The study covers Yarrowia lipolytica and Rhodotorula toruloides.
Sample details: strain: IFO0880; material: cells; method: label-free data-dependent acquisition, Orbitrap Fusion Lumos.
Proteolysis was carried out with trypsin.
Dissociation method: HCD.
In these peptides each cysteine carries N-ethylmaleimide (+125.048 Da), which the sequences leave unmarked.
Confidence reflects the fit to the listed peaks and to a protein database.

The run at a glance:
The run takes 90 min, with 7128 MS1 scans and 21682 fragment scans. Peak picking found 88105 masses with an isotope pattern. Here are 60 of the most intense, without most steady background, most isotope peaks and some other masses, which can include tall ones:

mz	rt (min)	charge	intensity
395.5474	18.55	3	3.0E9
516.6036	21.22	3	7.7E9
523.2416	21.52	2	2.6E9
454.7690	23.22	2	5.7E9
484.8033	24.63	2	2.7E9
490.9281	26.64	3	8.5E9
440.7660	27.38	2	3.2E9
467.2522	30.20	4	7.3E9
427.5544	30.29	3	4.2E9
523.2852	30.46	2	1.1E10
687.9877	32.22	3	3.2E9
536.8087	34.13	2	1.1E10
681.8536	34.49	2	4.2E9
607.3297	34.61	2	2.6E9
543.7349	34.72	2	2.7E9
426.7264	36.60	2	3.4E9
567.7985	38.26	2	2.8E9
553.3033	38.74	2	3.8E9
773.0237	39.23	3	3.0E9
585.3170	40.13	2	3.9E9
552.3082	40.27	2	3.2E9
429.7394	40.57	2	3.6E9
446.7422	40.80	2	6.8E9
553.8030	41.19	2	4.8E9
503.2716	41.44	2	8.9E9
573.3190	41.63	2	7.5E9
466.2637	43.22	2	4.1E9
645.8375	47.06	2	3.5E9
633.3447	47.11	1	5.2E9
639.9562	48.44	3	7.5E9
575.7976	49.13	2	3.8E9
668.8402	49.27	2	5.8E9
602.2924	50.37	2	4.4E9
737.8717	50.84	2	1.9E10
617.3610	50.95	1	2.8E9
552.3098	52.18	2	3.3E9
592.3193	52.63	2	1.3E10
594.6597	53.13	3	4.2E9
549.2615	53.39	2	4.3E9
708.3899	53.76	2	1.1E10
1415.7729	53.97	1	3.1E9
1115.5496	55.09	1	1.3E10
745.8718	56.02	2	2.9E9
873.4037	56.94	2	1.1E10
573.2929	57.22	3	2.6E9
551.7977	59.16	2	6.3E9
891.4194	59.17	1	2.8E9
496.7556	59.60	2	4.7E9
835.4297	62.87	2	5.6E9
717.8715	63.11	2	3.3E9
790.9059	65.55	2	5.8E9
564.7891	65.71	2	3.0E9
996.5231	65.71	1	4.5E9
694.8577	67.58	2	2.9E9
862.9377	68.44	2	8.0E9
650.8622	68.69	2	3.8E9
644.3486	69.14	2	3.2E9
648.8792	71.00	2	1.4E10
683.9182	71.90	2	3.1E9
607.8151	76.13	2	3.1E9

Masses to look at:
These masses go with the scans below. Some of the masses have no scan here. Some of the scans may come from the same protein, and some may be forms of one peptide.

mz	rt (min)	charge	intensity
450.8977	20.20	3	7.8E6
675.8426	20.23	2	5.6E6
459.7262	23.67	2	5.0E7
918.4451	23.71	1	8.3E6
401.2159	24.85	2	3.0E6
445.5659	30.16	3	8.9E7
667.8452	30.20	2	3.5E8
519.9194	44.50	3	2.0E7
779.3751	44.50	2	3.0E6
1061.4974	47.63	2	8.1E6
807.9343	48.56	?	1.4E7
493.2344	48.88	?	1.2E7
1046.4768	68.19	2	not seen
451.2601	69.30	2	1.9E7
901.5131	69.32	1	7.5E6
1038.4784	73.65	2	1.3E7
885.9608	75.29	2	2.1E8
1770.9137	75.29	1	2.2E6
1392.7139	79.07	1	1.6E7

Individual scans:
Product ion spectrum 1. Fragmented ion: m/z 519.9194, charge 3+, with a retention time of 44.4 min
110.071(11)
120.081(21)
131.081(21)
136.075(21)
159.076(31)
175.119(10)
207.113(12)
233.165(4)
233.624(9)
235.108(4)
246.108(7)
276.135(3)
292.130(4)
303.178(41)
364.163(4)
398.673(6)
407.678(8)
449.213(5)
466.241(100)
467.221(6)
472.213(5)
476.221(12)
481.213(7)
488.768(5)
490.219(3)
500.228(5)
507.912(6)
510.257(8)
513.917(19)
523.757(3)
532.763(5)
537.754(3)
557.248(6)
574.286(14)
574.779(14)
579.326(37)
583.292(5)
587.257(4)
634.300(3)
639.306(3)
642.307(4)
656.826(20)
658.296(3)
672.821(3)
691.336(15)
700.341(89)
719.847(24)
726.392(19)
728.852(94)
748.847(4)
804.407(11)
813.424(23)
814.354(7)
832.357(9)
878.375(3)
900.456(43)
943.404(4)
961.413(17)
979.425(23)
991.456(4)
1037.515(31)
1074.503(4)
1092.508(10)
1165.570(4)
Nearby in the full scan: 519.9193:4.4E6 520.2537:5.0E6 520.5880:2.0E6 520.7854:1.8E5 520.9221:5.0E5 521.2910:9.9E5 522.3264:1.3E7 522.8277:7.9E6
Marked peaks:
175.119 → y1 +R
303.178 → y3 +GA
466.241 → y4 +Y
233.624 → y4^2
579.326 → y5 +L
726.392 → y6 +F
813.424 → y7 +S
900.456 → y8 +S
1037.515 → y9 +H
1165.570 → y10 +Q
583.292 → y10^2
656.826 → y11^2 +F
700.341 → y12^2 +S
728.852 → y13^2 +G
159.076 → b2 +TG
246.108 → b3 +S
658.296 → b6 +FQH
832.357 → b8 +SS
979.425 → b9 +F
490.219 → b9^2
1092.508 → b10 +L
449.213 → y4-NH3
510.257 → y9-H2O^2
574.286 → y10-H2O^2
574.779 → y10-NH3^2
691.336 → y12-H2O^2
719.847 → y13-H2O^2
364.163 → b7-H2O^2
814.354 → b8-H2O
407.678 → b8-H2O^2
961.413 → b9-H2O
481.213 → b9-H2O^2
1074.503 → b10-H2O
537.754 → b10-H2O^2
131.081 → a2
513.917 → precursor-H2O^3
207.113 → internal SF-CO
235.108 → internal SF
276.135 → internal FQ
292.130 → internal GSF
500.228 → internal SFQH
110.071 → imm(H)
120.081 → imm(F)
136.075 → imm(Y)
Putative IDs:
1) TGSFQHSSFLYGAR (confidence 99%)

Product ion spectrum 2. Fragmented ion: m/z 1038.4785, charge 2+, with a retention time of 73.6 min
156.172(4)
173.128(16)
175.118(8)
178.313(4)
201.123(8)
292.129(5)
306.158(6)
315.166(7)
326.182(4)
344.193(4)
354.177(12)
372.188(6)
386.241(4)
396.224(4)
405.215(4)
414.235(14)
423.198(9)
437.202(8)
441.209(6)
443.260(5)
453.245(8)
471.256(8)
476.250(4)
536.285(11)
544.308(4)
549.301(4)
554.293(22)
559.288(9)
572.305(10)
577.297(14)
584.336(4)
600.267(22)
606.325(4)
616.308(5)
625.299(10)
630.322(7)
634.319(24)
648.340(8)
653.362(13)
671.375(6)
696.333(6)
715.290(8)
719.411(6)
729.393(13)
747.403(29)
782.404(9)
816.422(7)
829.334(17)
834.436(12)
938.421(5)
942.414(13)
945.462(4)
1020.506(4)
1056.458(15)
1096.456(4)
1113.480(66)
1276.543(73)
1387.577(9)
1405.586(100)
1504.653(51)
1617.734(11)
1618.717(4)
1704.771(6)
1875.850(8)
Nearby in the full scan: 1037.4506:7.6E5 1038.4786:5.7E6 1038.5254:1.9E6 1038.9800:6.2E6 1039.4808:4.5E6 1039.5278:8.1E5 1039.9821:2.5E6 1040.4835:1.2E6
Marked peaks:
175.118 → y1 +R
306.158 → y2 +M
437.202 → y3 +M
600.267 → y4 +Y
715.290 → y5 +D
829.334 → y6 +N
942.414 → y7 +L
1056.458 → y8 +N
1113.480 → y9 +G
1276.543 → y10 +Y
1405.586 → y11 +E
1504.653 → y12 +V
1617.734 → y13 +L
1704.771 → y14 +S
1875.850 → y17 +GGG
938.421 → y17^2
201.123 → b2 +TV
315.166 → b4 +GG
372.188 → b5 +G
572.305 → b7 +SL
671.375 → b8 +V
1020.506 → b11 +EYG
1096.456 → y9-NH3
1387.577 → y11-H2O
354.177 → b5-H2O
441.209 → b6-H2O
554.293 → b7-H2O
653.362 → b8-H2O
782.404 → b9-H2O
945.462 → b10-H2O
173.128 → a2
344.193 → a5
544.308 → a7
Putative IDs:
1) TVGGGSLVEYGNLNDYMMR (confidence 99%)

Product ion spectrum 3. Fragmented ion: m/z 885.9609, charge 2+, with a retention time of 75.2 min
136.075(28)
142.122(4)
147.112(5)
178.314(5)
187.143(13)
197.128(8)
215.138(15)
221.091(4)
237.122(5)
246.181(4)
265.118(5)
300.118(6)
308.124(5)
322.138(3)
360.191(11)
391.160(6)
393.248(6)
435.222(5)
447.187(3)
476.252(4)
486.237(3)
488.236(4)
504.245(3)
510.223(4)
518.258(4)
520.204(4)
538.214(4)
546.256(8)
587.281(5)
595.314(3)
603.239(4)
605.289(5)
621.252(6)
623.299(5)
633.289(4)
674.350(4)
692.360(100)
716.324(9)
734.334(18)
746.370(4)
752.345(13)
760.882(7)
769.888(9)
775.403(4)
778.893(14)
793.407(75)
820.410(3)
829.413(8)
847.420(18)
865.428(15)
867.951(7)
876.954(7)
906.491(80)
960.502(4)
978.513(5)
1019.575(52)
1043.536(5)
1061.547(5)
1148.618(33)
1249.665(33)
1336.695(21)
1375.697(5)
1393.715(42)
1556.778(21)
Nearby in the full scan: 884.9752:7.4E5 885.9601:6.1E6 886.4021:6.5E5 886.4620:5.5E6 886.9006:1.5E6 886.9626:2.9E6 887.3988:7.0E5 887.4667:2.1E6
Marked peaks:
147.112 → y1 +K
246.181 → y2 +V
393.248 → y3 +F
692.360 → y6 +PSD
793.407 → y7 +T
906.491 → y8 +L
1019.575 → y9 +I
1148.618 → y10 +E
1249.665 → y11 +T
1336.695 → y12 +S
1393.715 → y13 +G
1556.778 → y14 +Y
778.893 → y14^2
829.413 → y15^2 +T
215.138 → b2 +IT
435.222 → b4 +YG
623.299 → b6 +ST
752.345 → b7 +E
865.428 → b8 +I
978.513 → b9 +L
674.350 → y6-H2O
775.403 → y7-H2O
1375.697 → y13-H2O
769.888 → y14-H2O^2
820.410 → y15-H2O^2
197.128 → b2-H2O
360.191 → b3-H2O
504.245 → b5-H2O
605.289 → b6-H2O
734.334 → b7-H2O
847.420 → b8-H2O
960.502 → b9-H2O
1061.547 → b10-H2O
187.143 → a2
876.954 → precursor-H2O^2
221.091 → internal YG
237.122 → internal TY-CO
265.118 → internal TY
300.118 → internal PSD
308.124 → internal YGS
322.138 → internal TYG
447.187 → internal PSDF
546.256 → internal PSDFV
136.075 → imm(Y)
Putative IDs:
1) ITYGSTEILTPSDFVK (confidence 99%)

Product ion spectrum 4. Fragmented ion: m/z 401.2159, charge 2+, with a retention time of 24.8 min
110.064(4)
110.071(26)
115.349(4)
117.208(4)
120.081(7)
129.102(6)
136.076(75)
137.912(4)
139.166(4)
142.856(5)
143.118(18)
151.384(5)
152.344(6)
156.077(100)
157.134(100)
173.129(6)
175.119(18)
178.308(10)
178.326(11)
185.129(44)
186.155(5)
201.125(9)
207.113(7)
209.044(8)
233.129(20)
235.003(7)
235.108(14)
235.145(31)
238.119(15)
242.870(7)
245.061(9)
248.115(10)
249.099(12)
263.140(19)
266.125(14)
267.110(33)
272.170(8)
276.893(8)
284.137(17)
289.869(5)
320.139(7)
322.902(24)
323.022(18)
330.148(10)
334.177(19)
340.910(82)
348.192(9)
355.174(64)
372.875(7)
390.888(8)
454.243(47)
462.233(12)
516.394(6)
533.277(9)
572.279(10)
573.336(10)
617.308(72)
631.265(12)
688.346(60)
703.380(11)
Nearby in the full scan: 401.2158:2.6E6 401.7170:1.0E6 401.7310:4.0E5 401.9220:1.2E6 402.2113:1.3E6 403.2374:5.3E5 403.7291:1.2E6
Marked peaks:
156.077 → y1 +H
284.137 → y2 +Q
355.174 → y3 +A
454.243 → y4 +V
617.308 → y5 +Y
688.346 → y6 +A
185.129 → b2 +IA
348.192 → b3 +Y
266.125 → y2-H2O
267.110 → y2-NH3
157.134 → a2
207.113 → internal AY-CO
235.108 → internal AY
235.145 → internal YV-CO
263.140 → internal YV
334.177 → internal AYV
110.071 → imm(H)
136.076 → imm(Y)
Putative IDs:
1) IAYVAQH (confidence 99%)

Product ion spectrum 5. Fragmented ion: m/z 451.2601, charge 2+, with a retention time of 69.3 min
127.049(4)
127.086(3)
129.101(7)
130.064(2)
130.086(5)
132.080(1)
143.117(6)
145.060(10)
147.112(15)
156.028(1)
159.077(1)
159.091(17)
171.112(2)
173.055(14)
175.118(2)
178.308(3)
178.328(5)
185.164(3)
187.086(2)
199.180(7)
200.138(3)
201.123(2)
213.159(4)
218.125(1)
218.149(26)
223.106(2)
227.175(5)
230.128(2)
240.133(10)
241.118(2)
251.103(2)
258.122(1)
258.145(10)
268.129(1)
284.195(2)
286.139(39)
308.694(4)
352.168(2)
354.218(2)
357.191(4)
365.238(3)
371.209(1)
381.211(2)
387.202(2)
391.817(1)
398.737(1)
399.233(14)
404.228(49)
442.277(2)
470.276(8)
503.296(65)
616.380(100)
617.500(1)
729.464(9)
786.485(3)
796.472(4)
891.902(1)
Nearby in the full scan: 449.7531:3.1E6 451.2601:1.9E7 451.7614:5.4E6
Marked peaks:
147.112 → y1 +K
218.149 → y2 +A
404.228 → y3 +W
503.296 → y4 +V
616.380 → y5 +L
308.694 → y5^2
729.464 → y6 +L
365.238 → y6^2
786.485 → y7 +G
173.055 → b2 +DG
286.139 → b3 +L
129.101 → y1-H2O
130.086 → y1-NH3
200.138 → y2-H2O
201.123 → y2-NH3
387.202 → y3-NH3
268.129 → b3-H2O
381.211 → b4-H2O
145.060 → a2
258.145 → a3
143.117 → internal GL-CO
171.112 → internal GL
185.164 → internal LV-CO
199.180 → internal LL-CO
213.159 → internal LV
227.175 → internal LL
230.128 → internal WA-CO
258.122 → internal WA
284.195 → internal GLL
357.191 → internal VWA
470.276 → internal LVWA
159.091 → imm(W)
Putative IDs:
1) DGLLVWAK (confidence 99%)

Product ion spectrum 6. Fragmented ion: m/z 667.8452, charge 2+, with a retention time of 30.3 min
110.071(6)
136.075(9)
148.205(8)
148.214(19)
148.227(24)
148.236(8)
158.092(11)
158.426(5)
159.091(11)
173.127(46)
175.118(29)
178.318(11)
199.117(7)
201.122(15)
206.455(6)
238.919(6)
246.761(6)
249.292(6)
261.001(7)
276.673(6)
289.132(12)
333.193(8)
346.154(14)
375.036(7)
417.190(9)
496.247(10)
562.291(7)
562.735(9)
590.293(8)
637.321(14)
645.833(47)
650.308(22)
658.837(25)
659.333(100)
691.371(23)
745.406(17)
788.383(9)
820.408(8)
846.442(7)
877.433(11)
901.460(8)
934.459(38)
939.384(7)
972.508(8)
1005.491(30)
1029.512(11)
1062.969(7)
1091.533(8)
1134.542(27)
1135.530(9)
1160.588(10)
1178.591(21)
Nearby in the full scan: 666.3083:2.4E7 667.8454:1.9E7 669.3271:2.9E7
Marked peaks:
175.118 → y1 +R
745.406 → y7
846.442 → y8 +T
1091.533 → y11 +GTS
1178.591 → y12 +S
590.293 → b6
788.383 → b8 +PT
901.460 → b9 +I
972.508 → b10 +A
1029.512 → b11 +G
1160.588 → b12 +M
158.092 → y1-NH3
289.132 → y2-NH3
346.154 → y3-NH3
417.190 → y4-NH3
562.291 → a6
658.837 → precursor-H2O^2
659.333 → precursor-NH3^2
Putative IDs:
1) RSGTSTPTIAGMR (confidence 99%)

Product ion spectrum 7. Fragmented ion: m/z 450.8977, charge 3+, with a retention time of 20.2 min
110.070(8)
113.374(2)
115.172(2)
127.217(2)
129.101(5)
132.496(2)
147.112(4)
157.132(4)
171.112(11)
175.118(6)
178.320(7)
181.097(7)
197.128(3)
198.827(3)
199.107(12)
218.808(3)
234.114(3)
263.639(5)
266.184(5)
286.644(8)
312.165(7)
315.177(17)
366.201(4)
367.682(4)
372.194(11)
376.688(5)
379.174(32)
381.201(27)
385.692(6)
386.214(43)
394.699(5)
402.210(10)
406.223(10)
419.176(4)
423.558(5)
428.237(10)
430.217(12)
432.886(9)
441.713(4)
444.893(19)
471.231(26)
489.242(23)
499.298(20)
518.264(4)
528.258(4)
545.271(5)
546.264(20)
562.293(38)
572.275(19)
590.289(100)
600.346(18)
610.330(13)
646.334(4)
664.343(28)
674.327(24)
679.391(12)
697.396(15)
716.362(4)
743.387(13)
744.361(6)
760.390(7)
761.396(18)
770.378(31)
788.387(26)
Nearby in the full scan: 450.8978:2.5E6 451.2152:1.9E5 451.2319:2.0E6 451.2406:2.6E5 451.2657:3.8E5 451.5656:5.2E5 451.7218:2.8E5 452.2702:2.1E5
Relative to scan 6, the neutral mass is about 16.00 Da heavier. Shared peaks include scan 6's b6, b8 and y1. Moved by the same mass: scan 6's y7 to 761.396.
Marked peaks:
175.118 → y1 +R
379.174 → y3 +GM(ox)
664.343 → y6 +TIA
761.396 → y7 +P
381.201 → y7^2
402.210 → b4
489.242 → b5 +S
590.289 → b6 +T
788.387 → b8 +PT
394.699 → b8^2
315.177 → y3-CH4SO
386.214 → y4-CH4SO
499.298 → y5-CH4SO
546.264 → y5-NH3
600.346 → y6-CH4SO
646.334 → y6-H2O
697.396 → y7-CH4SO
743.387 → y7-H2O
744.361 → y7-NH3
372.194 → y7-H2O^2
545.271 → y11-H2O^2
471.231 → b5-H2O
572.275 → b6-H2O
286.644 → b6-H2O^2
770.378 → b8-H2O
385.692 → b8-H2O^2
562.293 → a6
760.390 → a8
444.893 → precursor-H2O^3
171.112 → internal TP-CO
181.097 → internal TP-H2O
199.107 → internal TP
Putative IDs:
1) RSGTSTPTIAGM(ox)R (confidence 99%)

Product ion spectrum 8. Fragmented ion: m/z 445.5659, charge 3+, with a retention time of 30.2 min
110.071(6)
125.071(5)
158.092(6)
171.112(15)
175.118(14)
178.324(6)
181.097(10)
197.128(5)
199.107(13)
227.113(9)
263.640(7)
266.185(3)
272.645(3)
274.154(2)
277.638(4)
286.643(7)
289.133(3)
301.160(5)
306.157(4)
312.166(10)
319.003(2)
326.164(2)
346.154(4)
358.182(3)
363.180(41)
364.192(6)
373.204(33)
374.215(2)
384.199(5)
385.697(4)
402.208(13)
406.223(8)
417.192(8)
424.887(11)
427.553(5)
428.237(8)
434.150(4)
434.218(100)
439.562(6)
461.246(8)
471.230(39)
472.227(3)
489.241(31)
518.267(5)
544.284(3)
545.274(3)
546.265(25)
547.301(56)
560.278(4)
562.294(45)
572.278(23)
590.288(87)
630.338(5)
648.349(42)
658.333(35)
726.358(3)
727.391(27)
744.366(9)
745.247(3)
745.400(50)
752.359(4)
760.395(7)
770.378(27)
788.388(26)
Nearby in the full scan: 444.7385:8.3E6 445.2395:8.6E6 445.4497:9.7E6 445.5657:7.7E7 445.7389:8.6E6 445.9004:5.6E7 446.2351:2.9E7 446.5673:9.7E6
The same neutral mass as scan 6, in a different charge state and at about the same time. Recurring here: that scan's b6, b8, y1 and y7.
Marked peaks:
175.118 → y1 +R
306.157 → y2 +M
363.180 → y3 +G
434.218 → y4 +A
547.301 → y5 +I
274.154 → y5^2
648.349 → y6 +T
745.400 → y7 +P
373.204 → y7^2
301.160 → b3 +RSG
402.208 → b4 +T
489.241 → b5 +S
590.288 → b6 +T
788.388 → b8 +PT
158.092 → y1-NH3
289.133 → y2-NH3
346.154 → y3-NH3
417.192 → y4-NH3
630.338 → y6-H2O
727.391 → y7-H2O
227.113 → b2-NH3
384.199 → b4-H2O
471.230 → b5-H2O
572.278 → b6-H2O
286.643 → b6-H2O^2
770.378 → b8-H2O
385.697 → b8-H2O^2
374.215 → a4
461.246 → a5
562.294 → a6
760.395 → a8
439.562 → precursor-H2O^3
171.112 → internal TP-CO
181.097 → internal TP-H2O
199.107 → internal TP
Putative IDs:
1) RSGTSTPTIAGMR (confidence 99%)

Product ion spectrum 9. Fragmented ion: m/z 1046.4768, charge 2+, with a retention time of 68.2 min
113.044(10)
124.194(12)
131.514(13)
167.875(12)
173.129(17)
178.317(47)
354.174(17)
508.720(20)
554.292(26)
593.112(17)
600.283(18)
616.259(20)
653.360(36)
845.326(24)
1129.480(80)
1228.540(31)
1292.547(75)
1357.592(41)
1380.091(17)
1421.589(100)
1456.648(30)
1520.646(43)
Marked peaks:
616.259 → y4
845.326 → y6 +ND
1129.480 → y9 +GNL
1292.547 → y10 +Y
1421.589 → y11 +E
1520.646 → y12 +V
1228.540 → y10-CH4SO
1357.592 → y11-CH4SO
1456.648 → y12-CH4SO
354.174 → b5-H2O
554.292 → b7-H2O
653.360 → b8-H2O
173.129 → a2
Putative IDs:
1) TVGGGSLVEYGNLNDYMM(ox)R (confidence 45%)
2) TVGGGSLVEYGNLNDYM(ox)MR (confidence 40%)
The site of the modification is ambiguous.

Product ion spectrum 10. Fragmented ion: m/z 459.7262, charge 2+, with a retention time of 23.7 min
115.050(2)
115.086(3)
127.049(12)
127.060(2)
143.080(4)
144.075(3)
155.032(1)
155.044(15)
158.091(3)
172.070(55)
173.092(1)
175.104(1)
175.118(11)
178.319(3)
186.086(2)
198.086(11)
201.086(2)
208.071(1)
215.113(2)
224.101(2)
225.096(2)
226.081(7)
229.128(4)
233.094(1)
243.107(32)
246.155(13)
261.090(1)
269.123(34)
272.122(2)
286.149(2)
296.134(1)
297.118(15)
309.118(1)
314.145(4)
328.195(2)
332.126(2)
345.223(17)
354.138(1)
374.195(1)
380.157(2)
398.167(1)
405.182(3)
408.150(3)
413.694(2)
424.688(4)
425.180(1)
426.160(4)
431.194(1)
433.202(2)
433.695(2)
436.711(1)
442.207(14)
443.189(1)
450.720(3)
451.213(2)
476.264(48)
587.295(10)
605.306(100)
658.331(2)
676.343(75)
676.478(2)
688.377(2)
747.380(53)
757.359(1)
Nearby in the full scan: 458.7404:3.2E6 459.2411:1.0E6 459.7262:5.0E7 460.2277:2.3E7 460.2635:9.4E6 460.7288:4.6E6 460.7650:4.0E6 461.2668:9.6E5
Marked peaks:
175.118 → y1 +R
246.155 → y2 +A
345.223 → y3 +V
476.264 → y4 +M
605.306 → y5 +E
676.343 → y6 +A
747.380 → y7 +A
374.195 → y7^2
172.070 → b2 +GN
243.107 → b3 +A
314.145 → b4 +A
443.189 → b5 +E
158.091 → y1-NH3
229.128 → y2-NH3
328.195 → y3-NH3
587.295 → y5-H2O
658.331 → y6-H2O
155.044 → b2-NH3
225.096 → b3-H2O
226.081 → b3-NH3
296.134 → b4-H2O
297.118 → b4-NH3
425.180 → b5-H2O
426.160 → b5-NH3
144.075 → a2
215.113 → a3
286.149 → a4
450.720 → precursor-H2O^2
451.213 → precursor-NH3^2
115.086 → internal AA-CO
143.080 → internal AA
173.092 → internal AE-CO
186.086 → internal NA
201.086 → internal AE
233.094 → internal EM-CO
261.090 → internal EM
272.122 → internal AAE
332.126 → internal AEM
431.194 → internal AEMV
Putative IDs:
1) GNAAEMVAR (confidence 99%)

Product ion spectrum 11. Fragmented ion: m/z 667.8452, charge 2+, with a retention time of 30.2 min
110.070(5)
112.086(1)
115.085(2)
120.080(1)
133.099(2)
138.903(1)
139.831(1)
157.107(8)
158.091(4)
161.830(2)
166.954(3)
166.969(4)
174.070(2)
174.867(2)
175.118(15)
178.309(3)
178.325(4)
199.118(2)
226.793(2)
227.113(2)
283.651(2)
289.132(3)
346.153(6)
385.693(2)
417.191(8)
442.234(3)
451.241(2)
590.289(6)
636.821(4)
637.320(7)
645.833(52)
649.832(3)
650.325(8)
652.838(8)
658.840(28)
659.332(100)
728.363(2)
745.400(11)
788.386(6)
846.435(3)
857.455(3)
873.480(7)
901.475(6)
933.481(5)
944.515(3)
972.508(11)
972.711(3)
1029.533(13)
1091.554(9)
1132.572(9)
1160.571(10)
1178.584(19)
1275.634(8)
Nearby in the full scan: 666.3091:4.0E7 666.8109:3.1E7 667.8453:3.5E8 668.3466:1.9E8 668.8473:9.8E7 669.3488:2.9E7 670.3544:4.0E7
Same precursor as scan 6 and at about the same time. The peaks in common include scan 6's b9, b10, b11, b12, y1, y7, y11 and y12.
Marked peaks:
175.118 → y1 +R
745.400 → y7
933.481 → y9 +ST
1091.554 → y11 +GT
1178.584 → y12 +S
590.289 → b6
788.386 → b8 +PT
901.475 → b9 +I
451.241 → b9^2
972.508 → b10 +A
1029.533 → b11 +G
1160.571 → b12 +M
157.107 → y1-H2O
158.091 → y1-NH3
289.132 → y2-NH3
346.153 → y3-NH3
417.191 → y4-NH3
227.113 → b2-NH3
385.693 → b8-H2O^2
442.234 → b9-H2O^2
873.480 → a9
944.515 → a10
1132.572 → a12
658.840 → precursor-H2O^2
659.332 → precursor-NH3^2
112.086 → imm(R-NH3)
Putative IDs:
1) RSGTSTPTIAGMR (confidence 99%)

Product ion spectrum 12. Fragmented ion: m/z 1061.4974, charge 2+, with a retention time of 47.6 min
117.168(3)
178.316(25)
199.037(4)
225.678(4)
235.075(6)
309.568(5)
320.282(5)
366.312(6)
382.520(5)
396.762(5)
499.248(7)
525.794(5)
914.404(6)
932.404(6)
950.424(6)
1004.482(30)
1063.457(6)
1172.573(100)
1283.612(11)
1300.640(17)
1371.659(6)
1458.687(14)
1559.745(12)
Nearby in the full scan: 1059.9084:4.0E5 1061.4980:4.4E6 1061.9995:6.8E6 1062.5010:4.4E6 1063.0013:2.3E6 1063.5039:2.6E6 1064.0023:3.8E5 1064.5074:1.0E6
Marked peaks:
1004.482 → y10
1172.573 → y12 +PA
1300.640 → y13 +Q
1371.659 → y14 +A
1458.687 → y15 +S
1559.745 → y16 +T
235.075 → b2 +M(ox)S
950.424 → b10
1283.612 → y13-NH3
499.248 → b6-CH4SO
Putative IDs:
1) M(ox)SSLGATSAQPAPSTAGGDLMR (confidence 90%)

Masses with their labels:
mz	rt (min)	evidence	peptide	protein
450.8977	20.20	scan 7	RSGTSTPTIAGM(ox)R	BY PROTMAP: gi|472586193|gb|EMS23721.1| elongation factor 3 [Rhodosporidium toruloides NP11] gi|647397721|emb|CDR40957.1| RHTO0S05e09714g1_1 [Rhodosporidium toruloides] (A0A0K3CSR9)
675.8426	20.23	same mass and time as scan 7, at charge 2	RSGTSTPTIAGM(ox)R	BY PROTMAP: gi|472586193|gb|EMS23721.1| elongation factor 3 [Rhodosporidium toruloides NP11] gi|647397721|emb|CDR40957.1| RHTO0S05e09714g1_1 [Rhodosporidium toruloides] (A0A0K3CSR9)
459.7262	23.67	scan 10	GNAAEMVAR	Golgi transport protein Sly1 (A0A511KGV4)
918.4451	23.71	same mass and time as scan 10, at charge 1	GNAAEMVAR	Golgi transport protein Sly1 (A0A511KGV4)
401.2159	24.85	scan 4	IAYVAQH	BY PROTMAP: gi|472586193|gb|EMS23721.1| elongation factor 3 [Rhodosporidium toruloides NP11] gi|647397721|emb|CDR40957.1| RHTO0S05e09714g1_1 [Rhodosporidium toruloides] (A0A0K3CSR9)
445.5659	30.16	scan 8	RSGTSTPTIAGMR	BY PROTMAP: gi|472586193|gb|EMS23721.1| elongation factor 3 [Rhodosporidium toruloides NP11] gi|647397721|emb|CDR40957.1| RHTO0S05e09714g1_1 [Rhodosporidium toruloides] (A0A0K3CSR9)
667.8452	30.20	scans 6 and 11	RSGTSTPTIAGMR	BY PROTMAP: gi|472586193|gb|EMS23721.1| elongation factor 3 [Rhodosporidium toruloides NP11] gi|647397721|emb|CDR40957.1| RHTO0S05e09714g1_1 [Rhodosporidium toruloides] (A0A0K3CSR9)
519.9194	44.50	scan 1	TGSFQHSSFLYGAR	Golgi transport protein Sly1 (A0A511KGV4)
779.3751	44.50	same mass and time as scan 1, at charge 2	TGSFQHSSFLYGAR	Golgi transport protein Sly1 (A0A511KGV4)
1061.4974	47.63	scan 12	M(ox)SSLGATSAQPAPSTAGGDLMR	a variant or close relative of Golgi transport protein Sly1 (A0A511KGV4)
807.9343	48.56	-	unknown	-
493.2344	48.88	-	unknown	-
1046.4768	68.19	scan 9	TVGGGSLVEYGNLNDYMM(ox)R (site uncertain)	Golgi transport protein Sly1 (A0A511KGV4)
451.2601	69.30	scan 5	DGLLVWAK	Golgi transport protein Sly1 (A0A511KGV4)
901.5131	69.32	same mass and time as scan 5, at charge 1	DGLLVWAK	Golgi transport protein Sly1 (A0A511KGV4)
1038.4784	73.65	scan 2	TVGGGSLVEYGNLNDYMMR	Golgi transport protein Sly1 (A0A511KGV4)
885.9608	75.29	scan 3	ITYGSTEILTPSDFVK	Golgi transport protein Sly1 (A0A511KGV4)
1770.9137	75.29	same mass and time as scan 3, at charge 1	ITYGSTEILTPSDFVK	Golgi transport protein Sly1 (A0A511KGV4)
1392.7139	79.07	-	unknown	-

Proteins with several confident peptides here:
- Scans 1, 2, 3, 5, 9, 10 and 12: 6 peptides of Golgi transport protein Sly1 (Rt10032_c07g3162, A0A511KGV4) or of its close relatives.
- Scans 4, 6, 7, 8 and 11: 2 peptides of BY PROTMAP: gi|472586193|gb|EMS23721.1| elongation factor 3 [Rhodosporidium toruloides NP11] gi|647397721|emb|CDR40957.1| RHTO0S05e09714g1_1 [Rhodosporidium toruloides] (FGENESH: predicted gene_12.262, A0A0K3CSR9). These scans cover residues 751-757 and 1104-1116 of its 1117 residues.